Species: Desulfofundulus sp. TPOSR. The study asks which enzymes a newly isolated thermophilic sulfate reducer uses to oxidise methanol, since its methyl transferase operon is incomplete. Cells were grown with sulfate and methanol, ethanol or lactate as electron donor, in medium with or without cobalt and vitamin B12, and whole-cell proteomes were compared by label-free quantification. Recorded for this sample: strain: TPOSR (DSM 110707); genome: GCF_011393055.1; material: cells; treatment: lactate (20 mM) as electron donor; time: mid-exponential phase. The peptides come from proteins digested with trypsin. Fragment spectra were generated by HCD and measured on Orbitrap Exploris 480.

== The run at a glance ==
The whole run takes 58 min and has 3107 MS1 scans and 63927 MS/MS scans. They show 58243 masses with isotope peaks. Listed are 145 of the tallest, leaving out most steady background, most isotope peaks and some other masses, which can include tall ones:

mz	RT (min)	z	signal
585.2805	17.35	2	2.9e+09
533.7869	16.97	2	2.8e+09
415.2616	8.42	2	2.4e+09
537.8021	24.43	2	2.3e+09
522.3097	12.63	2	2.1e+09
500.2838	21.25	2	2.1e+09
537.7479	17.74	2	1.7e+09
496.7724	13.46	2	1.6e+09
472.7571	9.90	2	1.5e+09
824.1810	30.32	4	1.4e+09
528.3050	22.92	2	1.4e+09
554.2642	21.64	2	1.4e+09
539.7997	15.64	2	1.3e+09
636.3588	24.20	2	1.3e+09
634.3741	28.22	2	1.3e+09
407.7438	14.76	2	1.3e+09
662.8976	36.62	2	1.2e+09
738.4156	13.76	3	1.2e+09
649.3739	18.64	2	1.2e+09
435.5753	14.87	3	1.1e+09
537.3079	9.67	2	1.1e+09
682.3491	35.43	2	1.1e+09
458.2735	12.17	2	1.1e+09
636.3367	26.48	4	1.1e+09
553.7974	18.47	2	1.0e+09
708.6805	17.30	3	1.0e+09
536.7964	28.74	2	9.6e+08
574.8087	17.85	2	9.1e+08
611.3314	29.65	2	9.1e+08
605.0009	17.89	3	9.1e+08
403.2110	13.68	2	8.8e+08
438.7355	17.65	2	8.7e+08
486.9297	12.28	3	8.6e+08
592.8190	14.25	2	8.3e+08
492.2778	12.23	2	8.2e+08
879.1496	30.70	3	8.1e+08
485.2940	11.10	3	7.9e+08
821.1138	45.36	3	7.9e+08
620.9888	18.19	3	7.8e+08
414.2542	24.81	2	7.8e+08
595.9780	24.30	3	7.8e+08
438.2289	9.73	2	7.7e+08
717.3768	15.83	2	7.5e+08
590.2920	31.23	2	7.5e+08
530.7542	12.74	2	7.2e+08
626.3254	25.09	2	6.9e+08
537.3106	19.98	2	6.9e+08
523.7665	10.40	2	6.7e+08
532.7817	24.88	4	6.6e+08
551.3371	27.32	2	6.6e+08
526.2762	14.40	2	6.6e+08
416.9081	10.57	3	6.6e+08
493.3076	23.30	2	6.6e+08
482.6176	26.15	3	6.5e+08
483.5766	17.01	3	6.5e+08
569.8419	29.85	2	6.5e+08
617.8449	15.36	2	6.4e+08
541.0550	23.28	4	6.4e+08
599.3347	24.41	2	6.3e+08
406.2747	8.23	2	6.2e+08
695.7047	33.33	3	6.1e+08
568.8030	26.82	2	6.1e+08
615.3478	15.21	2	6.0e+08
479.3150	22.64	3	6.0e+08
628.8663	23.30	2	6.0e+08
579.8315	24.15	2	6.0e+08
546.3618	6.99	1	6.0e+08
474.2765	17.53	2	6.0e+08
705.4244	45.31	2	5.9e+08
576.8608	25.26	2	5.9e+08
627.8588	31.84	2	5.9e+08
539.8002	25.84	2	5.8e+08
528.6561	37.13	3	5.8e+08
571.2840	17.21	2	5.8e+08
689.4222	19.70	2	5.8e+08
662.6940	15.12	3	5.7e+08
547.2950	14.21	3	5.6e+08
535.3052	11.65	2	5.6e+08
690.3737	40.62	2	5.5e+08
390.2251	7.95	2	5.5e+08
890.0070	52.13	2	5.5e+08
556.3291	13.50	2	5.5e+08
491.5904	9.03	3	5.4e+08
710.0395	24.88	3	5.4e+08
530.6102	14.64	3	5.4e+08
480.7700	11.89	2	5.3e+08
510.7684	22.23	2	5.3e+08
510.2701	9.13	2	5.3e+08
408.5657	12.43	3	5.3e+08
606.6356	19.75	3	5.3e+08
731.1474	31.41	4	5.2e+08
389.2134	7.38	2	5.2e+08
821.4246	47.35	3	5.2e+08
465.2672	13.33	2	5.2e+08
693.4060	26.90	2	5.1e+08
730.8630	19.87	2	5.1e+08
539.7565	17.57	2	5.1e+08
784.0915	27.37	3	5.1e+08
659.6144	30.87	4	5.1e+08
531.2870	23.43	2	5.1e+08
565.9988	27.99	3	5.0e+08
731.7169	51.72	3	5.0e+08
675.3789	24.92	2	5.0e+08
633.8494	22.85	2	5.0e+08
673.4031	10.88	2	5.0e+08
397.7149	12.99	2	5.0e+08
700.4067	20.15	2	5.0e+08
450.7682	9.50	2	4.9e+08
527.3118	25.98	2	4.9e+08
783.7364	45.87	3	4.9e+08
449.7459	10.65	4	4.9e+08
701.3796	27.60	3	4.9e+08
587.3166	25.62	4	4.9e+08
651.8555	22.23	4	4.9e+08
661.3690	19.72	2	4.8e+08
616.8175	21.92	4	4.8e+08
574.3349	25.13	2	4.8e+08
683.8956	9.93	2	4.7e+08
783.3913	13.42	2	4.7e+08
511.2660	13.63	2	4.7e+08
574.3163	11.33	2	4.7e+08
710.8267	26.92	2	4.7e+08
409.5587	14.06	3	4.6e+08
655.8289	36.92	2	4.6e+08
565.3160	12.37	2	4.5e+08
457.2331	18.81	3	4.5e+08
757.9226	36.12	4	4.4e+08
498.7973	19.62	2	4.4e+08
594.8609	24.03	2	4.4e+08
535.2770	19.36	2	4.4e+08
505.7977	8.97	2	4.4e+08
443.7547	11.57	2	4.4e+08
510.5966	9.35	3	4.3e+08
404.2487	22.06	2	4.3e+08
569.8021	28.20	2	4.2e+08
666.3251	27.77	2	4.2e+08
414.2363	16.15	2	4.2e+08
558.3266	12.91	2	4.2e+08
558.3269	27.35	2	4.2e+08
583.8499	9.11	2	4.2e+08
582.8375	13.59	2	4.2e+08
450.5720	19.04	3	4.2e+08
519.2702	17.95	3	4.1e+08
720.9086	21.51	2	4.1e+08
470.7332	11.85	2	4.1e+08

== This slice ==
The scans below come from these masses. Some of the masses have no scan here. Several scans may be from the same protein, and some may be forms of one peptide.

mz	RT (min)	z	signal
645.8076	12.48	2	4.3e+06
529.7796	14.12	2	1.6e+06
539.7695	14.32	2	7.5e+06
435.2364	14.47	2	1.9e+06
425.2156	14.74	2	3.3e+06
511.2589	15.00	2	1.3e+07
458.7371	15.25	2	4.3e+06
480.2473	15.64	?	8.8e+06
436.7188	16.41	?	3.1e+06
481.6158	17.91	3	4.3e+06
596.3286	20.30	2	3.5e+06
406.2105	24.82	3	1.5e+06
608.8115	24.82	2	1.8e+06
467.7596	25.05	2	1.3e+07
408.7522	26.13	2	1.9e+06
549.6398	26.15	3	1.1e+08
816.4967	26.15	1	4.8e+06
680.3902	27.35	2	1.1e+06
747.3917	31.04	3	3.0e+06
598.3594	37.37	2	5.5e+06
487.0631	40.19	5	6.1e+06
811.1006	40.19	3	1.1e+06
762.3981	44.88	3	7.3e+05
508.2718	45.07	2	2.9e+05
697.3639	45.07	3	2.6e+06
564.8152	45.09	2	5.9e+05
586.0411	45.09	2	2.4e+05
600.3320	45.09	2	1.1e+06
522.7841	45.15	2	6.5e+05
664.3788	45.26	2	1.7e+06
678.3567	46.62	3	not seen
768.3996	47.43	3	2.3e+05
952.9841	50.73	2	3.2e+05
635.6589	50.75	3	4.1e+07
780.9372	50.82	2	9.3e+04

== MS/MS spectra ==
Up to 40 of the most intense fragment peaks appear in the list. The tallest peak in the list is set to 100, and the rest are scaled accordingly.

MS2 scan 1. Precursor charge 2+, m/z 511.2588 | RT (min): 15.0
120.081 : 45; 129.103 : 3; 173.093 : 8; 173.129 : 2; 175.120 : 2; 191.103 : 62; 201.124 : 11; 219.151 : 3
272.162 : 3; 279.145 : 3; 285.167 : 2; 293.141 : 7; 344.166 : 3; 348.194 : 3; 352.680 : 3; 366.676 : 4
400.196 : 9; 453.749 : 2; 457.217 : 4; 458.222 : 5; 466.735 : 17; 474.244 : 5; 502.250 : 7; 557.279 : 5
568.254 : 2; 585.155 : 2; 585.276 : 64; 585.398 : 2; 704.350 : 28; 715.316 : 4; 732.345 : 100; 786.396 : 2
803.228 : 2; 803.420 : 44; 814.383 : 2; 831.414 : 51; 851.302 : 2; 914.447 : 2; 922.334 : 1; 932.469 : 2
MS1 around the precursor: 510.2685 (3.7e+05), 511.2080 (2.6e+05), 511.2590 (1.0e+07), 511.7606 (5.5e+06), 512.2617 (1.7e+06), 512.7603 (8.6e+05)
Best hit: RQDGQFVTA (0.99)
Explained peaks:
- imm. F, 120.081
- y2-H2O, 173.093
- internal VT-CO, 173.129
- y2, 191.103
- internal VT, 201.124
- y3-H2O, 272.162
- b2, 285.167
- b5++, 293.141
- internal FVT, 348.194
- b6++, 366.676
- b3, 400.196
- b4, 457.217
- b8-NH3++, 458.222
- b8++, 466.735
- precursor-H2O++, 502.250
- a5, 557.279
- b5-NH3, 568.254
- b5, 585.276
- a6, 704.350
- b6-NH3, 715.316
- b6, 732.345
- a7, 803.420
- b7-NH3, 814.383
- b7, 831.414
- b8-H2O, 914.447
- b8, 932.469

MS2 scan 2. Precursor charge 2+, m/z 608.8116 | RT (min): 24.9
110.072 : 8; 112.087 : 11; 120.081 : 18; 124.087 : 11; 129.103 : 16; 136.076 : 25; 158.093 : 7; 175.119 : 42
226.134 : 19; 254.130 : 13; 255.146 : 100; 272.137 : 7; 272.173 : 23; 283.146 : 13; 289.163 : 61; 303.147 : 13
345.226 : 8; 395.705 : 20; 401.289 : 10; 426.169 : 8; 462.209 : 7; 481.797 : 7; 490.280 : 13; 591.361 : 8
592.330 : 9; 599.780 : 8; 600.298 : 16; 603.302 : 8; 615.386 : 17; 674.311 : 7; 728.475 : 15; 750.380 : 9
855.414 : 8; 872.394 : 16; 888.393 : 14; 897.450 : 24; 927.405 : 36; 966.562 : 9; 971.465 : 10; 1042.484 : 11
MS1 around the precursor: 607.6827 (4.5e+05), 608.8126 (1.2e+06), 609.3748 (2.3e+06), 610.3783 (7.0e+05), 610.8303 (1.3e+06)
Best hit: YRFFEEVAR (0.99)
Explained peaks:
- imm. R-NH3, 112.087
- imm. F, 120.081
- imm. Y, 136.076
- y1-NH3, 158.093
- y1, 175.119
- b2-NH3, 303.147
- y3, 345.226
- precursor-NH3++, 600.298
- y6, 750.380
- b6, 872.394
- y7, 897.450
- b7, 971.465

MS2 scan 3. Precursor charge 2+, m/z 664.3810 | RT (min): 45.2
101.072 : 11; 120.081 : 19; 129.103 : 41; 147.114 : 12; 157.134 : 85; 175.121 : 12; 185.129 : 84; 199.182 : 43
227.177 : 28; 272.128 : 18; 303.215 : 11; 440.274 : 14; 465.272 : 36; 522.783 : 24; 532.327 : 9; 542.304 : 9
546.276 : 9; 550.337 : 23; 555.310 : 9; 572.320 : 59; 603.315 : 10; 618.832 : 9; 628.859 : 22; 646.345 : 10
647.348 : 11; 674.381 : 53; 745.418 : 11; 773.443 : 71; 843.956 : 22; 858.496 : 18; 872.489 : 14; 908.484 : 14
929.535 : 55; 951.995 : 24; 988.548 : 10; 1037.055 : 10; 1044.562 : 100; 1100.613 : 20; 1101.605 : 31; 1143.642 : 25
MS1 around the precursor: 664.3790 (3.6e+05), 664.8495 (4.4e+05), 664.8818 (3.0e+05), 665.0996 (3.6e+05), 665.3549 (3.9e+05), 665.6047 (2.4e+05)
Best hit: ALVDGVVSFHRK (0.99)
Explained peaks:
- imm. F, 120.081
- y1-H2O, 129.103
- y1, 147.114
- a2, 157.134
- b2, 185.129
- internal VDG, 272.128
- y2, 303.215
- y3, 440.274
- y8++, 465.272
- y9++, 522.783
- b6, 555.310
- y10++, 572.320
- y11++, 628.859
- y5, 674.381
- y6, 773.443
- y8, 929.535
- y9, 1044.562
- y10, 1143.642

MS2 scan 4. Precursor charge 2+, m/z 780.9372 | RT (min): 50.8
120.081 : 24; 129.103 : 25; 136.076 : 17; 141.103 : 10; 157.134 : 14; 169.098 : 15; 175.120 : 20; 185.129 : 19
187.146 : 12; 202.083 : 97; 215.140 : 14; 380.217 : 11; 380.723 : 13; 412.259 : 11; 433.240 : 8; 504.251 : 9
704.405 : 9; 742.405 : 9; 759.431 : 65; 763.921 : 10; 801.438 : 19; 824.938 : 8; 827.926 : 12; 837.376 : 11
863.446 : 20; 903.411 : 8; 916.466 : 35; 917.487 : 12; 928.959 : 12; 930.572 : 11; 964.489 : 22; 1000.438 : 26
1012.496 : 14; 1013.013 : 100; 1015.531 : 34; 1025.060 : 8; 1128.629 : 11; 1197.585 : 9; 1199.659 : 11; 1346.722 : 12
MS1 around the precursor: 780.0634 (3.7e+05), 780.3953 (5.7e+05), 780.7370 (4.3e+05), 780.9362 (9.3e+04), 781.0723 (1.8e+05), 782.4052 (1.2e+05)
Best hit: TLFALVDGVVSFHR (0.99)
Explained peaks:
- imm. F, 120.081
- y1, 175.120
- a2, 187.146
- b2, 215.140
- b4, 433.240
- b7-H2O, 742.405
- y7, 801.438
- y8, 916.466
- y9, 1015.531
- y10, 1128.629
- y11, 1199.659
- y12, 1346.722

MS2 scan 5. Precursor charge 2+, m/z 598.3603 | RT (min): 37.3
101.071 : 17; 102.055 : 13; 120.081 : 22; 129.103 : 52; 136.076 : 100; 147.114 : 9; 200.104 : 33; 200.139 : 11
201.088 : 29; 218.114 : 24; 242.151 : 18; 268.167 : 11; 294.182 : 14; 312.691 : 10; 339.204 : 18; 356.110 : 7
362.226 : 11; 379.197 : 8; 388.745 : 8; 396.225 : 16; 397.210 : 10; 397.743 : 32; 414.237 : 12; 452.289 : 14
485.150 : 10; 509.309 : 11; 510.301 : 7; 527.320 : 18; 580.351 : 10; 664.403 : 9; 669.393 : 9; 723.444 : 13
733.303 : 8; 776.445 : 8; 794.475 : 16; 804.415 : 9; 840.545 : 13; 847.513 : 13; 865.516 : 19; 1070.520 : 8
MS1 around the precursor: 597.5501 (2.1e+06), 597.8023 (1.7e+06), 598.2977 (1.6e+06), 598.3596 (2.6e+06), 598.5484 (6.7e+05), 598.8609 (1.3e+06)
Best hit: QVSVIPVAALQA (0.99)
Explained peaks:
- a1, 101.071
- y2-H2O, 200.104
- a2, 200.139
- y2-NH3, 201.088
- y2, 218.114
- internal VAA, 242.151
- internal PVA, 268.167
- internal PVAA, 339.204
- b4-H2O, 396.225
- b4-NH3, 397.210
- b4, 414.237
- internal PVAAL, 452.289
- b5-H2O, 509.309
- b5, 527.320
- internal PVAALQ, 580.351
- y7, 669.393
- b7, 723.444
- b8, 794.475
- b9-H2O, 847.513
- b9, 865.516

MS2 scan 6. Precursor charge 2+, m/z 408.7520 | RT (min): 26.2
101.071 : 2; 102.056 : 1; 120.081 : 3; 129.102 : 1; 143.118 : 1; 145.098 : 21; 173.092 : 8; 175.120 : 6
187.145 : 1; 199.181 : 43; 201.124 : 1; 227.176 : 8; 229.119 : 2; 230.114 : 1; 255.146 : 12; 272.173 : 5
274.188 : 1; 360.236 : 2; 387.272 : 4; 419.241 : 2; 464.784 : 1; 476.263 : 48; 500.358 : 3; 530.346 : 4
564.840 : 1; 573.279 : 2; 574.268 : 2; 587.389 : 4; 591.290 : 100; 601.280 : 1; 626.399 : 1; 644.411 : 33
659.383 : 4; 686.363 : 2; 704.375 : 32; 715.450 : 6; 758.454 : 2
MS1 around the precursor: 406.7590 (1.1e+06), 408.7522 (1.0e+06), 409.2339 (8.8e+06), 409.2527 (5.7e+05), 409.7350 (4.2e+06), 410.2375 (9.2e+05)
Best hit: TAGSILVR (0.99)
Explained peaks:
- a2, 145.098
- b2, 173.092
- y1, 175.120
- b3, 230.114
- y2, 274.188
- y3, 387.272
- y4, 500.358
- y5, 587.389
- y6-H2O, 626.399
- y6, 644.411
- y7, 715.450

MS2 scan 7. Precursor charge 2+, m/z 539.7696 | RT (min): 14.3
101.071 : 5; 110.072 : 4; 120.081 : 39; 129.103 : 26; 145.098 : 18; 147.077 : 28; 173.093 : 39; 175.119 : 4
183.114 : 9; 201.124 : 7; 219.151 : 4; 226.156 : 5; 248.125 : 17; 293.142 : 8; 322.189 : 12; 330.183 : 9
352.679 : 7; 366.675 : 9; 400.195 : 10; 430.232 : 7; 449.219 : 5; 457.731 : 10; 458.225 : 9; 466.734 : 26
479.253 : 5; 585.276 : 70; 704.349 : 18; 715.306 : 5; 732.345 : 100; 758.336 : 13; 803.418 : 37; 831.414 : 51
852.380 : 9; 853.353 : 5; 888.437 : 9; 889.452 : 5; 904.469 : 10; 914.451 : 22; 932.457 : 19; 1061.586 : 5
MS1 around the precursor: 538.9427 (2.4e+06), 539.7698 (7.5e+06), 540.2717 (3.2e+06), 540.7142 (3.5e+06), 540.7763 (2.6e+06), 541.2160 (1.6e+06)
Against scan 1, the neutral mass is about 57.02 Da heavier. Shared peaks include scan 1's b3, b5, b5++, b6, b6++, b7, b8 and b8++. Moved by the same mass: scan 1's y2 to 248.125 (y3 here).
Best hit: RQDGQFVTAG (0.99)
Explained peaks:
- imm. Q, 101.071
- imm. F, 120.081
- internal TA-CO, 145.098
- y2, 147.077
- internal TA, 173.093
- internal VT-H2O, 183.114
- internal VT, 201.124
- y3, 248.125
- b5++, 293.142
- b6++, 366.675
- b3, 400.195
- b8-H2O++, 457.731
- b8-NH3++, 458.225
- b8++, 466.734
- b5, 585.276
- a6, 704.349
- b6, 732.345
- a7, 803.418
- b7, 831.414
- a8, 904.469
- b8-H2O, 914.451
- b8, 932.457

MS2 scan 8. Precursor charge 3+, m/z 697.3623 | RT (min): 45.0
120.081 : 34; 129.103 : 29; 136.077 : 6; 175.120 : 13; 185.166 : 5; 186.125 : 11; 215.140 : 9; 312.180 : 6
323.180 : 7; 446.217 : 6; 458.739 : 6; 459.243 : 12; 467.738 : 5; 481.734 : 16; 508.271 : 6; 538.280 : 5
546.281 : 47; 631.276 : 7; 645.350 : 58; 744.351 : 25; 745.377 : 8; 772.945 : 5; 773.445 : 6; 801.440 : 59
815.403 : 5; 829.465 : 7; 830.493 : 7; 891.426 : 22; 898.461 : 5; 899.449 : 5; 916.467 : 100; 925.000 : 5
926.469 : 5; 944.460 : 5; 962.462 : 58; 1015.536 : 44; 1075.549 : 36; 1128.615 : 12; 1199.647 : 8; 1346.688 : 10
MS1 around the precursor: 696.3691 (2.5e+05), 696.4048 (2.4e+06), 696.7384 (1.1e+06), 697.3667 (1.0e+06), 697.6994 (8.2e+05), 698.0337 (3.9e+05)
Compared with scan 4, the neutral mass is about 529.21 Da heavier. Recurring here: that scan's y1, y7, y8, y9, y10 and y11. Moved by the same mass: scan 4's b2 to 744.351 (b8 here), b4 to 962.462 (b10 here).
Best hit: GKGGDDTLFALVDGVVSFHR (0.99)
Explained peaks:
- imm. F, 120.081
- y1, 175.120
- b2, 186.125
- internal TL, 215.140
- y2, 312.180
- y5++, 323.180
- b9++, 446.217
- y8++, 458.739
- y3, 459.243
- b10++, 481.734
- y9++, 508.271
- b11++, 538.280
- y4, 546.281
- b7, 631.276
- y5, 645.350
- b8, 744.351
- y7, 801.440
- b9, 891.426
- y8-H2O, 898.461
- y8-NH3, 899.449
- y8, 916.467
- b10-H2O, 944.460
- b10, 962.462
- y9, 1015.536
- b11, 1075.549
- y10, 1128.615
- y11, 1199.647

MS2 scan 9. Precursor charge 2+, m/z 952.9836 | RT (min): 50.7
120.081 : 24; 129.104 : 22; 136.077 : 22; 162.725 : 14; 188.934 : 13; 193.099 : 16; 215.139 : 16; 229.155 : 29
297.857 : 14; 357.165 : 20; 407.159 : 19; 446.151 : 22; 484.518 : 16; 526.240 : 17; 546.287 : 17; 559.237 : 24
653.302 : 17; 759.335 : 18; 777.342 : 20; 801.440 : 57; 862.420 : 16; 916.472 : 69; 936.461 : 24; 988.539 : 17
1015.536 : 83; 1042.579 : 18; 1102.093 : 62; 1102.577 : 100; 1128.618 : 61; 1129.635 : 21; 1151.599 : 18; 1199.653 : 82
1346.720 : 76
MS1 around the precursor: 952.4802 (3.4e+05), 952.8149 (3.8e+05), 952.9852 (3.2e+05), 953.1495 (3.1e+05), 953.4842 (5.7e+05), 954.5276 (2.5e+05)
Against scan 8, the neutral mass is about 185.11 Da lighter. Shared peaks include scan 8's y4, y7, y8, y9, y10 and y11. Shifted by that mass: scan 8's b8 to 559.237 (b6 here), b10 to 777.342 (b8 here).
Best hit: GGDDTLFALVDGVVSFHR (0.90)
Explained peaks:
- imm. F, 120.081
- internal TL, 215.139
- b5, 446.151
- y4, 546.287
- b6, 559.237
- b8-H2O, 759.335
- b8, 777.342
- y7, 801.440
- y8, 916.472
- y9, 1015.536
- y10, 1128.618
- y11, 1199.653
- y12, 1346.720

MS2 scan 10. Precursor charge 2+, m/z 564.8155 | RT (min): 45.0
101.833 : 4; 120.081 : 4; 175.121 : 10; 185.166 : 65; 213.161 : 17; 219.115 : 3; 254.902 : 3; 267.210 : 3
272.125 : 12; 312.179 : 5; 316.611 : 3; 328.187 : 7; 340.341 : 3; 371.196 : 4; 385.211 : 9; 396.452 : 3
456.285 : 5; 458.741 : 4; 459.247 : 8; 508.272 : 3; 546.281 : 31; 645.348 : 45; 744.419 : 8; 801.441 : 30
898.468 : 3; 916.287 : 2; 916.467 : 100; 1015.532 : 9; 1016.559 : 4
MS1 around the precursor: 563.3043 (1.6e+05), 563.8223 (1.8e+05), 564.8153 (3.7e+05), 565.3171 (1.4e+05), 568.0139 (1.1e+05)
Against scan 4, the neutral mass is about 432.24 Da lighter. Recurring here: scan 4's y1, y7, y8 and y9.
Best hit: LVDGVVSFHR (0.99)
Explained peaks:
- imm. F, 120.081
- y1, 175.121
- a2, 185.166
- b2, 213.161
- internal VDG, 272.125
- y2, 312.179
- b3, 328.187
- internal VDGV, 371.196
- b4, 385.211
- y8++, 458.741
- y3, 459.247
- y9++, 508.272
- y4, 546.281
- y5, 645.348
- y6, 744.419
- y7, 801.441
- y8-H2O, 898.468
- y8, 916.467
- y9, 1015.532

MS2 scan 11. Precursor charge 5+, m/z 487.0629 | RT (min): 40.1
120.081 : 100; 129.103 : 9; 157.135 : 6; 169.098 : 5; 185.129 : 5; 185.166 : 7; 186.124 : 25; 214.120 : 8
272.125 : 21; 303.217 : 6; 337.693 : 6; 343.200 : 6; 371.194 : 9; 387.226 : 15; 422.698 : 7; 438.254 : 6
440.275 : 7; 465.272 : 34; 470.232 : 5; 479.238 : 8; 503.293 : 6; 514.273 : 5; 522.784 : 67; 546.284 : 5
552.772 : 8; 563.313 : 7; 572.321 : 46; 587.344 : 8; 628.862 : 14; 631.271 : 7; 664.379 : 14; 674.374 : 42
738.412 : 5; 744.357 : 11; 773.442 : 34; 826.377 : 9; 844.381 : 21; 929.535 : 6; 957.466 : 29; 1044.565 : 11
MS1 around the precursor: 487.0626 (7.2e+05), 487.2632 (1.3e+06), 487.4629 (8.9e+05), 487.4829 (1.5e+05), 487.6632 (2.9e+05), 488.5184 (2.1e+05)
Compared with scan 3, this peptide measures about 1103.53 Da heavier. Recurring here: that scan's y5, y6, y8, y8++, y9, y9++, y10++ and y11++.
Best hit: NVGKGGDDTLFALVDGVVSFHRK (0.99)
Explained peaks:
- imm. F, 120.081
- y1-H2O, 129.103
- internal AL-CO, 157.135
- internal AL, 185.129
- a2, 186.124
- b2, 214.120
- internal VDG, 272.125
- y2, 303.217
- y5++, 337.693
- internal GVVS, 343.200
- internal VDGV, 371.194
- y6++, 387.226
- b9++, 422.698
- b5-H2O, 438.254
- y3, 440.275
- y8++, 465.272
- b10-H2O++, 470.232
- b10++, 479.238
- y9-NH3++, 514.273
- y9++, 522.784
- b11++, 552.772
- y10-H2O++, 563.313
- y10++, 572.321
- y4, 587.344
- y11++, 628.862
- y12++, 664.379
- y5, 674.374
- y6, 773.442
- b9-H2O, 826.377
- b9, 844.381
- y8, 929.535
- b10, 957.466
- y9, 1044.565

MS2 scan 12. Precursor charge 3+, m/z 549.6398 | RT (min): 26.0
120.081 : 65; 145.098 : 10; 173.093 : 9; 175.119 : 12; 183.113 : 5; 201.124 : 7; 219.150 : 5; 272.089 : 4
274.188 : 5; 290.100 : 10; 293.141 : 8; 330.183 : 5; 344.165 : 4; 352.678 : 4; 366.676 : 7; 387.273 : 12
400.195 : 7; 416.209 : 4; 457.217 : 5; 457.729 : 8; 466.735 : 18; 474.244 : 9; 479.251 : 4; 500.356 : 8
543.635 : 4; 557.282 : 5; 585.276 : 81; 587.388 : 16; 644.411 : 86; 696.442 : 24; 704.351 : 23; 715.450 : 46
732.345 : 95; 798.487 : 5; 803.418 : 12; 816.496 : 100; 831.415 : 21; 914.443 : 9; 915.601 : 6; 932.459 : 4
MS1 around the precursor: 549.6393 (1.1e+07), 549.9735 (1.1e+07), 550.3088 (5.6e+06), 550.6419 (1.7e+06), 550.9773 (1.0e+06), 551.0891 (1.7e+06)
Against scan 7, the neutral mass is about 568.37 Da heavier. Shared peaks include scan 7's b3, b5, b5++, b6, b6++, b7, b8 and b8++. Shifted by that mass: scan 7's y2 to 715.450 (y7 here), y3 to 816.496 (y8 here).
Best hit: RQDGQFVTAGSILVR (0.99)
Explained peaks:
- imm. F, 120.081
- internal TA-CO, 145.098
- internal TA, 173.093
- y1, 175.119
- internal VT-H2O, 183.113
- internal VT, 201.124
- y2, 274.188
- b5++, 293.141
- b6++, 366.676
- y3, 387.273
- b3, 400.195
- b7++, 416.209
- b4, 457.217
- b8-H2O++, 457.729
- b8++, 466.735
- y4, 500.356
- precursor-H2O+++, 543.635
- a5, 557.282
- b5, 585.276
- y5, 587.388
- y6, 644.411
- a6, 704.351
- y7, 715.450
- b6, 732.345
- y8-H2O, 798.487
- a7, 803.418
- y8, 816.496
- b7, 831.415
- b8-H2O, 914.443
- b8, 932.459

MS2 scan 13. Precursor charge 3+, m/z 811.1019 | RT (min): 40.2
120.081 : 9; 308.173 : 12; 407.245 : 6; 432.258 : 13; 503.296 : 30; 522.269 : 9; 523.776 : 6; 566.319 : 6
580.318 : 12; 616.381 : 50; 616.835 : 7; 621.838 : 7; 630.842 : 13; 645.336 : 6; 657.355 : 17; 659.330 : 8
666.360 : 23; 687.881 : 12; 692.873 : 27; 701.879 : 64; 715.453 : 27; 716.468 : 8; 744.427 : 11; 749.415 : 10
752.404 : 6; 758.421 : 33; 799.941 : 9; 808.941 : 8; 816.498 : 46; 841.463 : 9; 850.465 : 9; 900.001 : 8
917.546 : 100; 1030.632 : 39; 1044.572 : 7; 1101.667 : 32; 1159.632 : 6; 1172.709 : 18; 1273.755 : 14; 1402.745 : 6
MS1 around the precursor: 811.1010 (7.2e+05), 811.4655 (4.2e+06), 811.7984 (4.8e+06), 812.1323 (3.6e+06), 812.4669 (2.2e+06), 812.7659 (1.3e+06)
Best hit: NVGKGGDDTLFALVDGVVSFHRK (0.60); or something unlisted (0.40)
Explained peaks:
- imm. F, 120.081
- y5-NH3, 657.355
- y9, 1044.572

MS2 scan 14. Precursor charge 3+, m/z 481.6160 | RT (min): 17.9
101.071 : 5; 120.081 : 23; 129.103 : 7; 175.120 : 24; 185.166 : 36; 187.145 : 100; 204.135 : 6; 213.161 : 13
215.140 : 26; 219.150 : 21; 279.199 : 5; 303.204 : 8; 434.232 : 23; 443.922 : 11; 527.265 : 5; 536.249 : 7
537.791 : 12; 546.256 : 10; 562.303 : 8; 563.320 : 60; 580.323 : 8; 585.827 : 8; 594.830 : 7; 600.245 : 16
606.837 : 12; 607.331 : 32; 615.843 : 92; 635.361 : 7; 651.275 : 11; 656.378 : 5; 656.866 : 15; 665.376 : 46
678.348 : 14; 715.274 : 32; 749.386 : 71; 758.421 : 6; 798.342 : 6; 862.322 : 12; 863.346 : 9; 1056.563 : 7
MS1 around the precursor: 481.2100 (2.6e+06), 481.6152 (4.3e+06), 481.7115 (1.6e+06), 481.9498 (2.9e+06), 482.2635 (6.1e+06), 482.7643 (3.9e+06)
Best hit: IVAMGREELLRR (0.90)
Explained peaks:
- y1, 175.120
- a2, 185.166
- b2, 213.161
- y4++, 279.199
- y11+++, 443.922
- y9++, 580.323
- y10-H2O++, 606.837
- y10-NH3++, 607.331
- y10++, 615.843
- y11-H2O++, 656.378
- y11-NH3++, 656.866
- y11++, 665.376

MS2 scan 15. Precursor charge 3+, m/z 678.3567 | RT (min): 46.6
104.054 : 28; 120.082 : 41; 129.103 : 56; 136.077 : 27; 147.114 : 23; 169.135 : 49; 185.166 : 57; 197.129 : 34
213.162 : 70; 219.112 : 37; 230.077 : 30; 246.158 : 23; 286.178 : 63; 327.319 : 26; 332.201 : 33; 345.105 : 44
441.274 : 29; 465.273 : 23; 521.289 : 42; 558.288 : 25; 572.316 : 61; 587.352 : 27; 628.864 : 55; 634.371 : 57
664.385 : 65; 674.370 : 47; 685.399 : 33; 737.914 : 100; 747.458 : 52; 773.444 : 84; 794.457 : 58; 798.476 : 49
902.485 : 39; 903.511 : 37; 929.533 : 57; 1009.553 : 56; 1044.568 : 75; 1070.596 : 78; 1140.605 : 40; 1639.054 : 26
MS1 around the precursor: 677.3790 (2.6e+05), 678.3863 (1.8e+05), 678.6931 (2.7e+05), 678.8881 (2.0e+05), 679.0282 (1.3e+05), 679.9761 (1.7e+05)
Compared with scan 9, this peptide measures about 128.10 Da heavier. Shifted by that mass: that scan's y4 to 674.370 (y5 here), y7 to 929.533 (y8 here), y8 to 1044.568 (y9 here).
Best hit: GGDDTLFALVDGVVSFHRK (0.99)
Explained peaks:
- imm. F, 120.082
- y1-H2O, 129.103
- y1, 147.114
- internal LV-CO, 185.166
- internal LV, 213.162
- internal FA, 219.112
- b3, 230.077
- internal VVS, 286.178
- internal LFA, 332.201
- b4, 345.105
- y8++, 465.273
- y10++, 572.316
- y4, 587.352
- y11++, 628.864
- y12++, 664.385
- y5, 674.370
- y13++, 737.914
- y6, 773.444
- y14++, 794.457
- y16++, 902.485
- y8, 929.533
- y9, 1044.568

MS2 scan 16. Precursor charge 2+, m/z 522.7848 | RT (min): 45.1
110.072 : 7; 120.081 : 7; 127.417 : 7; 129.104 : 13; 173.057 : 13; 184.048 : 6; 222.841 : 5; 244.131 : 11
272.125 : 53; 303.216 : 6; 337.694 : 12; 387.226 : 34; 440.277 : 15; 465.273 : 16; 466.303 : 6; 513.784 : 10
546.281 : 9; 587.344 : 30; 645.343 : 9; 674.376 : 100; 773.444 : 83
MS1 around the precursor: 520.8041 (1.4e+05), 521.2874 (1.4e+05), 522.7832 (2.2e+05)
Against scan 3, the neutral mass is about 283.19 Da lighter. The peaks in common include that scan's y2, y3, y5, y6 and y8++. Shifted by that mass: scan 3's b6 to 272.125 (b3 here).
Best hit: DGVVSFHRK (0.99)
Explained peaks:
- imm. H, 110.072
- imm. F, 120.081
- y1-H2O, 129.104
- b2, 173.057
- a3, 244.131
- b3, 272.125
- y2, 303.216
- y5++, 337.694
- y6++, 387.226
- y3, 440.277
- y8++, 465.273
- precursor-H2O++, 513.784
- y4, 587.344
- y5, 674.376
- y6, 773.444

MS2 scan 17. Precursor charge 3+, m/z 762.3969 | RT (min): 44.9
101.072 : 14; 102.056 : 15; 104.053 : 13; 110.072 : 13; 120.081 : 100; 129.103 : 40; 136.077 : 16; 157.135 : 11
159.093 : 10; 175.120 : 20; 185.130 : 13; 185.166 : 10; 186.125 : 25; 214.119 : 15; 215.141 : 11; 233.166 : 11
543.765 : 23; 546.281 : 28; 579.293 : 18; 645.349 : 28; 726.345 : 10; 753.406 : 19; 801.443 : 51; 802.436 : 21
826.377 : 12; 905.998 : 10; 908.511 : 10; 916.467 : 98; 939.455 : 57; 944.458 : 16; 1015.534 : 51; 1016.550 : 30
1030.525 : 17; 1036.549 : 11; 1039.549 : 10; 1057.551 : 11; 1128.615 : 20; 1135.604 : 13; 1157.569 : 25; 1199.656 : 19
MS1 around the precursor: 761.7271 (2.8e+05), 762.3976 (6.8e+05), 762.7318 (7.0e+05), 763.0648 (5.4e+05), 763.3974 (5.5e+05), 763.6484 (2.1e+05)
Best hit: NVGKGGDDT[-18.0106]LFALVDGVVSFHR (0.30); or NVGKGGDD[-18.0106]TLFALVDGVVSFHR (0.30); or NVGKGGD[-18.0106]DTLFALVDGVVSFHR (0.25); or something unlisted (0.15)
Same sequence; the site is what is uncertain.
Explained peaks for the leading candidate:
- imm. H, 110.072
- imm. F, 120.081
- internal AL-CO, 157.135
- y1, 175.120
- internal AL, 185.130
- a2, 186.125
- b2, 214.119
- b11++, 543.765
- y4, 546.281
- b12++, 579.293
- y5, 645.349
- y7, 801.443
- b9, 826.377
- y8, 916.467
- b10, 939.455
- y9, 1015.534
- y20++, 1036.549
- y10, 1128.615
- b12, 1157.569
- y11, 1199.656

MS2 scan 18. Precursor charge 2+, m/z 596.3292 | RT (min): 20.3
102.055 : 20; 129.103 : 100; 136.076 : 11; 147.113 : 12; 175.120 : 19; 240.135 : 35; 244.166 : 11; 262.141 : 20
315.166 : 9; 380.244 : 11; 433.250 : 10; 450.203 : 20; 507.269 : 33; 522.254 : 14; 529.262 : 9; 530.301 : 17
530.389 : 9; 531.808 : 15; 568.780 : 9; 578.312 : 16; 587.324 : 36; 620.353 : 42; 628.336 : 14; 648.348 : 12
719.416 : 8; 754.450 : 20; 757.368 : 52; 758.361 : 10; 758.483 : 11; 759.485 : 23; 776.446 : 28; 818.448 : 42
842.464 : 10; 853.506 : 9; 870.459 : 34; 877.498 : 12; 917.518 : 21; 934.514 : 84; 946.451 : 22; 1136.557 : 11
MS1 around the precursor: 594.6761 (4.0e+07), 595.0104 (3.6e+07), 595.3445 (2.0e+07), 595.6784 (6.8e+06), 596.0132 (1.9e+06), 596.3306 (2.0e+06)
Best hit: EKGTGVLGFAGR (0.99)
Explained peaks:
- a1, 102.055
- y1, 175.120
- b2-H2O, 240.135
- b3, 315.166
- y5, 507.269
- y11++, 531.808
- precursor-H2O++, 587.324
- y6, 620.353
- y7, 719.416
- y8, 776.446
- y9, 877.498
- y10, 934.514

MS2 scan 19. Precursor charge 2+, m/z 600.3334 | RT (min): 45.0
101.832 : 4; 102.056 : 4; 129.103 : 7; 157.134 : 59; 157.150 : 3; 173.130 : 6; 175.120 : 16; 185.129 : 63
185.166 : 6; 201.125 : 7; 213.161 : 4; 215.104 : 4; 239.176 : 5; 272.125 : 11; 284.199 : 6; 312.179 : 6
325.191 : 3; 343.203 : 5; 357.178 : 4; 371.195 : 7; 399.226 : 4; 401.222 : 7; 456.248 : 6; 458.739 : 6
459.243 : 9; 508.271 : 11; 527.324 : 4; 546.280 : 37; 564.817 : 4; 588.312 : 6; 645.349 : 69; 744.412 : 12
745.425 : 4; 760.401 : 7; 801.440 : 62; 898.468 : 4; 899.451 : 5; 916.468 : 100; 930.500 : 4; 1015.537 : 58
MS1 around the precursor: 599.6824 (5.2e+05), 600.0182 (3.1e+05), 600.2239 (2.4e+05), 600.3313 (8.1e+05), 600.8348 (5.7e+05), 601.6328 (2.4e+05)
Compared with scan 10, the neutral mass is about 71.04 Da heavier. The two peak together, so the shorter may have broken off the longer in the ion source. Shared peaks include scan 10's y4, y5, y6, y7, y8, y8++, y9 and y9++. Moved by the same mass: scan 10's b2 to 284.199 (b3 here), b3 to 399.226 (b4 here), b4 to 456.248 (b5 here).
Best hit: ALVDGVVSFHR (0.99)
Explained peaks:
- a2, 157.134
- y1, 175.120
- b2, 185.129
- internal LV-CO, 185.166
- internal LV, 213.161
- internal VD, 215.104
- internal VDG, 272.125
- b3, 284.199
- y2, 312.179
- internal VDGV, 371.195
- b4, 399.226
- y7++, 401.222
- b5, 456.248
- y8++, 458.739
- y3, 459.243
- y9++, 508.271
- y4, 546.280
- y10++, 564.817
- y5, 645.349
- y6, 744.412
- y7, 801.440
- y8-H2O, 898.468
- y8-NH3, 899.451
- y8, 916.468
- y9, 1015.537

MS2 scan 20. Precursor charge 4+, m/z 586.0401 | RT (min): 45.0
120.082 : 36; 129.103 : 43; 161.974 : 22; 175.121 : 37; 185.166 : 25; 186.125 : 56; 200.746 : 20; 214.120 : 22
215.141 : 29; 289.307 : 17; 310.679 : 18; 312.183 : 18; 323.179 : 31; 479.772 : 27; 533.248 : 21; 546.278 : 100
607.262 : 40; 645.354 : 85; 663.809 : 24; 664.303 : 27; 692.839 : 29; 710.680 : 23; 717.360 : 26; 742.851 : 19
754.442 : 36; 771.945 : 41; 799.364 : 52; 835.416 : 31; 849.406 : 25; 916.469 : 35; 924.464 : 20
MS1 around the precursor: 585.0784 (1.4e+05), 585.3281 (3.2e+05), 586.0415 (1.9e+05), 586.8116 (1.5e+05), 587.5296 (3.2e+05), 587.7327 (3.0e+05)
Best hit: NVGKGGDDTLFALVDGVVSFHR and a calcium ion in place of two protons (+37.947 Da), position not fixed by the fragments (0.40); or something unlisted (0.60)
Explained peaks:
- imm. F, 120.082
- y1, 175.121
- a2, 186.125
- b2, 214.120
- internal TL, 215.141
- y2, 312.183
- y5++, 323.179
- y4, 546.278
- b12++, 607.262
- y5, 645.354
- b13++, 663.809
- y14-H2O++, 771.945
- b16++, 799.364
- y8, 916.469

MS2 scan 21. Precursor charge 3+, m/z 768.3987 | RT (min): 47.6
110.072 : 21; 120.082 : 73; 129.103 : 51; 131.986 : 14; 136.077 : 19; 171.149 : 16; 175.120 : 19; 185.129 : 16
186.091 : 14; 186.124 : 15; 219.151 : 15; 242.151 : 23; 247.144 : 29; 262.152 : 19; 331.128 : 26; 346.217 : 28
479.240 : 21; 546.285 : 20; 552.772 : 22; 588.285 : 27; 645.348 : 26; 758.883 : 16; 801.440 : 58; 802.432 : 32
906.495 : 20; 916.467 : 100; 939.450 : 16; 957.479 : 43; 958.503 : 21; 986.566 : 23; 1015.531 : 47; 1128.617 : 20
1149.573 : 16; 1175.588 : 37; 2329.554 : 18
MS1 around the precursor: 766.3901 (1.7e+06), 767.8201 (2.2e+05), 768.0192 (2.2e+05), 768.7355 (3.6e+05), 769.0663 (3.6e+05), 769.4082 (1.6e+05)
Compared with scan 11, the neutral mass is about 128.10 Da lighter. Recurring here: that scan's b10, b10++ and b11++. Moved by the same mass: scan 11's y6 to 645.348 (y5 here), y8 to 801.440 (y7 here), y9 to 916.467 (y8 here).
Best hit: NVGKGGDDTLFALVDGVVSFHR (0.90)
Explained peaks:
- imm. H, 110.072
- imm. F, 120.082
- y1, 175.120
- internal AL, 185.129
- a2, 186.124
- b10++, 479.240
- y4, 546.285
- b11++, 552.772
- b12++, 588.285
- y5, 645.348
- y7, 801.440
- y8, 916.467
- b10-H2O, 939.450
- b10, 957.479
- y9, 1015.531
- y10, 1128.617
- b12, 1175.588

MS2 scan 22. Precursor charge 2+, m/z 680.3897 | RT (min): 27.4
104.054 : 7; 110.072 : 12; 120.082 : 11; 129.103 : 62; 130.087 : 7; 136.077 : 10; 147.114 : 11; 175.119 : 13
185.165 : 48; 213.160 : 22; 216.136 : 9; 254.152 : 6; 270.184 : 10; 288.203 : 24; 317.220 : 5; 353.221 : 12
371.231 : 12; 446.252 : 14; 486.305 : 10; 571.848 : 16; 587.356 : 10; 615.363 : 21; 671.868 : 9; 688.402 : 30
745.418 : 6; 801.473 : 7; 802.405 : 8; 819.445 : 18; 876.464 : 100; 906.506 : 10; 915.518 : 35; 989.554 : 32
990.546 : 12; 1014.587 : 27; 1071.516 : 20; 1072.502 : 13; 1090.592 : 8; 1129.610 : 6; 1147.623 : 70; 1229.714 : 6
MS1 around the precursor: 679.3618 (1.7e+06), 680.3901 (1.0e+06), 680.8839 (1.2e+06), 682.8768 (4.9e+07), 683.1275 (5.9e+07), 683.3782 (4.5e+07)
Best hit: IVGTLGMTTPITR (0.99)
Explained peaks:
- imm. M, 104.054
- y1, 175.119
- a2, 185.165
- b2, 213.160
- b3, 270.184
- b4-H2O, 353.221
- b4, 371.231
- y4, 486.305
- y5, 587.356
- precursor-NH3++, 671.868
- y6, 688.402
- y7, 819.445
- y8, 876.464
- y9, 989.554
- y10, 1090.592
- y11-H2O, 1129.610
- y11, 1147.623

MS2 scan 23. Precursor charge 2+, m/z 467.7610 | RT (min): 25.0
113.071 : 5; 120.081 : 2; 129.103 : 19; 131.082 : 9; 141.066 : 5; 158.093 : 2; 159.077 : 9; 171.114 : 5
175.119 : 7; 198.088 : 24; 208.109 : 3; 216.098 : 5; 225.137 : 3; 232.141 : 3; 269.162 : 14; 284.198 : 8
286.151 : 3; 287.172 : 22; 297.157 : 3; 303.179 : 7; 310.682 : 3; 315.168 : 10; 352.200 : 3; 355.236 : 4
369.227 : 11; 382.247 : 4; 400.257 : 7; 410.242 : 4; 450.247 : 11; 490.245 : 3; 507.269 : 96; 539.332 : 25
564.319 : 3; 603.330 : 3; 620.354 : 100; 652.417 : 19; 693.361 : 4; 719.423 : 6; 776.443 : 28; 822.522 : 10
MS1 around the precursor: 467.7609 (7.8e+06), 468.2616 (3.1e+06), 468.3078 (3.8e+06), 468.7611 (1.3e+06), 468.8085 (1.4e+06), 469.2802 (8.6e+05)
Compared with scan 18, the neutral mass is about 257.14 Da lighter. The peaks in common include scan 18's y1, y5, y6, y7 and y8.
Best hit: GTGVLGFAGR (0.99)
Explained peaks:
- imm. F, 120.081
- a2, 131.082
- b2-H2O, 141.066
- y1-NH3, 158.093
- b2, 159.077
- y1, 175.119
- b3-H2O, 198.088
- b3, 216.098
- y2, 232.141
- y3-NH3, 286.151
- a4, 287.172
- b4-H2O, 297.157
- y3, 303.179
- y6++, 310.682
- b4, 315.168
- b5-H2O, 410.242
- y4, 450.247
- y5-NH3, 490.245
- y5, 507.269
- y6-NH3, 603.330
- y6, 620.354
- y7, 719.423
- y8, 776.443
Probably mixed in: IGIIAVPPR/2 at m/z 468.31, with b2 171.114, b3 284.198, y3 369.227, y5 539.332, y6 652.417, y8 822.522

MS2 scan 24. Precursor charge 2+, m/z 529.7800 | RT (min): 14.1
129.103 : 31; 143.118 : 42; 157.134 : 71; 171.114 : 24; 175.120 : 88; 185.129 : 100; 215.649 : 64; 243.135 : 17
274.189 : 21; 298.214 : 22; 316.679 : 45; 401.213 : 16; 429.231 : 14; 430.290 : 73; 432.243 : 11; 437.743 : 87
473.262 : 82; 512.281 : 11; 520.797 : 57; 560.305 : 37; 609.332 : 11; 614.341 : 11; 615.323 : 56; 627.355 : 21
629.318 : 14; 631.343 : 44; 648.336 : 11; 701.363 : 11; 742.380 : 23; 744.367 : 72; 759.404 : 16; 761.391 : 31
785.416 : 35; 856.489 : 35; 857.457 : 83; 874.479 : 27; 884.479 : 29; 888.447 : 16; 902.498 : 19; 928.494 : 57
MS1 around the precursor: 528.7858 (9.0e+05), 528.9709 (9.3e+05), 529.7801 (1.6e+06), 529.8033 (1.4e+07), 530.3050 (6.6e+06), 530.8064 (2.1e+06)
Best hit: GLEQAGADVAK (0.90)
Explained peaks:
- y1-H2O, 129.103
- a2, 143.118
- b2, 171.114
- y4, 432.243
- y6, 560.305
- y7, 631.343
- y8-NH3, 742.380
- y8, 759.404
- y9, 888.447
Probably mixed in: LALESDRVR/2 at m/z 529.80, with y1 175.120, b2 185.129, y2 274.189, b3 298.214, y3 430.290, b6 629.318, y6 761.391, b7 785.416, y7 874.479

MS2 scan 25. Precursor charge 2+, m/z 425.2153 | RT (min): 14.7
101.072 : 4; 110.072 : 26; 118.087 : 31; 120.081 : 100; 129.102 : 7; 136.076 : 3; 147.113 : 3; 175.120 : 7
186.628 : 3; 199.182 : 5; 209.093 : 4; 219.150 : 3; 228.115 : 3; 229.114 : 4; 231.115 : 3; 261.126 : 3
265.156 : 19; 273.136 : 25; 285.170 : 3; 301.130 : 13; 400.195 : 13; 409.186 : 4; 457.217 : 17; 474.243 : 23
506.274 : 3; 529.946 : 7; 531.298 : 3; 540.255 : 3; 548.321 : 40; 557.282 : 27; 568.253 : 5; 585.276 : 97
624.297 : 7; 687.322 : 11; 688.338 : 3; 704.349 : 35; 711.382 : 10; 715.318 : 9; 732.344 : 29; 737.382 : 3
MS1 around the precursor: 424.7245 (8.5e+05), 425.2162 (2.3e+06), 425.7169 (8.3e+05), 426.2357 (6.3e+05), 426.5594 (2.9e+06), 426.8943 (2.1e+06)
Compared with scan 1, this peptide measures about 172.09 Da lighter. Recurring here: scan 1's b2, b3, b4, b5 and b6.
Best hit: RQDGQFV (0.95)
Explained peaks:
- imm. Q, 101.072
- y1, 118.087
- imm. F, 120.081
- b4++, 229.114
- y2, 265.156
- b2, 285.170
- b3, 400.195
- b4, 457.217
- a5, 557.282
- b5-NH3, 568.253
- b5, 585.276
- a6, 704.349
- b6-NH3, 715.318
- b6, 732.344

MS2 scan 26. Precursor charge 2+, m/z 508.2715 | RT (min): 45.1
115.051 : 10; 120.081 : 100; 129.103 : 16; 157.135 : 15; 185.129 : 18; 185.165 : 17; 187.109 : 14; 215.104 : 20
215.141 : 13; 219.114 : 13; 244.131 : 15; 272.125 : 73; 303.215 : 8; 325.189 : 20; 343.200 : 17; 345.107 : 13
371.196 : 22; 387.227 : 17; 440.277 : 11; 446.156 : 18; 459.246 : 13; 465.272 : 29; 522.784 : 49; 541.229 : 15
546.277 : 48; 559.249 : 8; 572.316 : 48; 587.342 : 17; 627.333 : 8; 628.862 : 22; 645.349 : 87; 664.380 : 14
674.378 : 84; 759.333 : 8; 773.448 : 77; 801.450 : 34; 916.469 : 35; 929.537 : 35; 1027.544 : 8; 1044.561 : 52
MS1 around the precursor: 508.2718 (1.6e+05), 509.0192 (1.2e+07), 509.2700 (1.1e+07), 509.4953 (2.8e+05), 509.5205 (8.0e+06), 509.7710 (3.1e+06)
Against scan 10, the neutral mass is about 113.09 Da lighter. The two peak together, so the shorter may have broken off the longer in the ion source. The peaks in common include scan 10's y3, y4, y5, y7 and y8. Shifted by that mass: scan 10's b3 to 215.104 (b2 here), b4 to 272.125 (b3 here).
Best hit: VDGVVSFHR (0.99)
Explained peaks:
- imm. F, 120.081
- a2, 187.109
- b2, 215.104
- a3, 244.131
- b3, 272.125
- a4, 343.200
- b4, 371.196
- y3, 459.246
- y4, 546.277
- y5-H2O, 627.333
- y5, 645.349
- y7, 801.450
- y8, 916.469

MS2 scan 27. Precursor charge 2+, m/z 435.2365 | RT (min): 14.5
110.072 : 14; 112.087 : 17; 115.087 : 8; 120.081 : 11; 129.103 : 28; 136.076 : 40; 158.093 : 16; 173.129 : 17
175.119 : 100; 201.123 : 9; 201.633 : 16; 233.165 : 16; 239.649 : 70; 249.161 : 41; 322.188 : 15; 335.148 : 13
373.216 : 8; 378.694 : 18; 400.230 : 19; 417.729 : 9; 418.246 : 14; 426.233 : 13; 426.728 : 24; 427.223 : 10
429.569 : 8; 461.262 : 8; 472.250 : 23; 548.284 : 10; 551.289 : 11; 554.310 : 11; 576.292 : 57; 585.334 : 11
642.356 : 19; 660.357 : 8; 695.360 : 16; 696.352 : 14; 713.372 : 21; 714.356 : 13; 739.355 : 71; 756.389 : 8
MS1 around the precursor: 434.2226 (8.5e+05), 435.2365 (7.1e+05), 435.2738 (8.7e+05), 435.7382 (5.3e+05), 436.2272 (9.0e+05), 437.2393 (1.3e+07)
Best hit: none found

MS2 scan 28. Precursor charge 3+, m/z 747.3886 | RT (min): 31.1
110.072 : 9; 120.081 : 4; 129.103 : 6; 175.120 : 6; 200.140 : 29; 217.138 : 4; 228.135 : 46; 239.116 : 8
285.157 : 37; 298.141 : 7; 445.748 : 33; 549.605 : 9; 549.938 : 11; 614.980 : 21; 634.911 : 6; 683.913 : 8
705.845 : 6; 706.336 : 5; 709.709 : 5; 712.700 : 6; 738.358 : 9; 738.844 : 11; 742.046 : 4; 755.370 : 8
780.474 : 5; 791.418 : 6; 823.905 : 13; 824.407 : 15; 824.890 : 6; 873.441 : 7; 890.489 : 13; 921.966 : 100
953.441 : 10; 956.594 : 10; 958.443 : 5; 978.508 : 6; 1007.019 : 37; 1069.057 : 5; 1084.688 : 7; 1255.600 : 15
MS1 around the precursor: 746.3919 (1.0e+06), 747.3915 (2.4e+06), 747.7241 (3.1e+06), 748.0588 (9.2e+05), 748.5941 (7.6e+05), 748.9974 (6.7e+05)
Best hit: SLGLPVYVEEFDVPAYRER isolated at M+1 (0.80); or something unlisted (0.20)
Explained peaks:
- imm. F, 120.081
- y1, 175.120
- y7++, 445.748
- y11++, 705.845
- y12++, 755.370
- y6, 791.418
- y7, 890.489

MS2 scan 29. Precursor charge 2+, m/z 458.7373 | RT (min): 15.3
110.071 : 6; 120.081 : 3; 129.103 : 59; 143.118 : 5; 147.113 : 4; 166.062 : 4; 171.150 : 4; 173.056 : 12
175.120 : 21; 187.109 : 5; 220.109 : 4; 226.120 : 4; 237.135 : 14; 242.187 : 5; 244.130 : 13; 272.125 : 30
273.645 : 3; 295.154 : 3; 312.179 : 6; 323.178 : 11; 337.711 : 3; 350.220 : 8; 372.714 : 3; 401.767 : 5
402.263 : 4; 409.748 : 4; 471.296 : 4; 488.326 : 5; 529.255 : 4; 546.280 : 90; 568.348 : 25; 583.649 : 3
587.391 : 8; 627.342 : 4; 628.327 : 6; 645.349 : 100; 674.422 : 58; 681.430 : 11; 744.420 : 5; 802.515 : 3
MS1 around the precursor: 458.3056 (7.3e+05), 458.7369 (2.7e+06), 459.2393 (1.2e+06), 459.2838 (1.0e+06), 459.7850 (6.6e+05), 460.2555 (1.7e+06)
Compared with scan 26, this peptide measures about 99.07 Da lighter. The peaks in common include scan 26's y4 and y5. Moved by the same mass: scan 26's b3 to 173.056 (b2 here), b4 to 272.125 (b3 here).
Best hit: DGVVSFHR (0.99)
Explained peaks:
- imm. H, 110.071
- imm. F, 120.081
- b2, 173.056
- y1, 175.120
- internal VS, 187.109
- a3, 244.130
- b3, 272.125
- y4++, 273.645
- y2-NH3, 295.154
- y2, 312.179
- y5++, 323.178
- y6++, 372.714
- y4-NH3, 529.255
- y4, 546.280
- y5-H2O, 627.342
- y5-NH3, 628.327
- y5, 645.349
- y6, 744.420

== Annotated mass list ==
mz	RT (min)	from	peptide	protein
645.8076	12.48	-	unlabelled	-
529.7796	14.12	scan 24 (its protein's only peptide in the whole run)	GLEQAGADVAK	Outer membrane protein TolC (A0A1M6BZP4) (rests on one peptide)
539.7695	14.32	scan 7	RQDGQFVTAG	rpmA
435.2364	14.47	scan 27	unlabelled	-
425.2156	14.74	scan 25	RQDGQFV	rpmA
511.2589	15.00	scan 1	RQDGQFVTA	rpmA
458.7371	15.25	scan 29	DGVVSFHR	rpmA
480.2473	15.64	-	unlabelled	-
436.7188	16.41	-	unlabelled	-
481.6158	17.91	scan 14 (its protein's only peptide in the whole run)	IVAMGREELLRR	Peptidoglycan/xylan/chitin deacetylase, PgdA/CDA1 family (A0A1M6CA65) (rests on one peptide)
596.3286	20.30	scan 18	EKGTGVLGFAGR	Ferredoxin (A0A1M6G4D0)
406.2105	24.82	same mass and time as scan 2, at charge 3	YRFFEEVAR	tilS
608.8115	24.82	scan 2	YRFFEEVAR	tilS
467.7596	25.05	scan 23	GTGVLGFAGR	Ferredoxin (A0A1M6G4D0)
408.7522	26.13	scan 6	TAGSILVR	rpmA
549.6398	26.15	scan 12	RQDGQFVTAGSILVR	rpmA
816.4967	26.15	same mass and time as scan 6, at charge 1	TAGSILVR	rpmA
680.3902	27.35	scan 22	IVGTLGMTTPITR	Methyl-accepting chemotaxis protein (MCP) signalling domain-containing protein (A0A1M6MTV6)
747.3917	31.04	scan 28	SLGLPVYVEEFDVPAYRER isolated at M+1 (uncertain)	tilS, if the peptide is right
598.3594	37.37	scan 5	QVSVIPVAALQA	rpmA
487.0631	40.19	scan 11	NVGKGGDDTLFALVDGVVSFHRK	rpmA
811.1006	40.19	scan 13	NVGKGGDDTLFALVDGVVSFHRK (uncertain)	rpmA, if the peptide is right
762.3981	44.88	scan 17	NVGKGGDDT[-18.0106]LFALVDGVVSFHR (site uncertain)	rpmA
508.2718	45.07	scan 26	VDGVVSFHR	rpmA
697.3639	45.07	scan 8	GKGGDDTLFALVDGVVSFHR	rpmA
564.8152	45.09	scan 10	LVDGVVSFHR	rpmA
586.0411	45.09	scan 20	NVGKGGDDTLFALVDGVVSFHR with a calcium ion in place of two protons (+37.947 Da); the site is not settled (only a guess)	rpmA, if the peptide is right
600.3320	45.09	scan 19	ALVDGVVSFHR	rpmA
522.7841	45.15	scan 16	DGVVSFHRK	rpmA
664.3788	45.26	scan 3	ALVDGVVSFHRK	rpmA
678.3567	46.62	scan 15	GGDDTLFALVDGVVSFHRK	rpmA
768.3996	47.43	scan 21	NVGKGGDDTLFALVDGVVSFHR	rpmA
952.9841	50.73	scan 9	GGDDTLFALVDGVVSFHR	rpmA
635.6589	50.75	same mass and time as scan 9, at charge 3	GGDDTLFALVDGVVSFHR	rpmA
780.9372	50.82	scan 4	TLFALVDGVVSFHR	rpmA

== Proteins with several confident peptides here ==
- Scans 1, 3, 4, 5, 6, 7, 8, 9, 10, 11, 12, 15, 16, 17, 19, 21, 25, 26 and 29: 18 peptides of Large ribosomal subunit protein bL27 (rpmA, A0A1M6FIC6, Desulfofundulus thermosubterraneus). These scans cover residues 25-39, 50-72 and 78-89 of its 89 residues. Scans 13 and 20 may belong here too.
- Scans 18 and 23: 2 peptides of Ferredoxin (SAMN02745219_01618, A0A1M6G4D0, Desulfofundulus thermosubterraneus). These scans cover residues 163-174 of its 213 residues.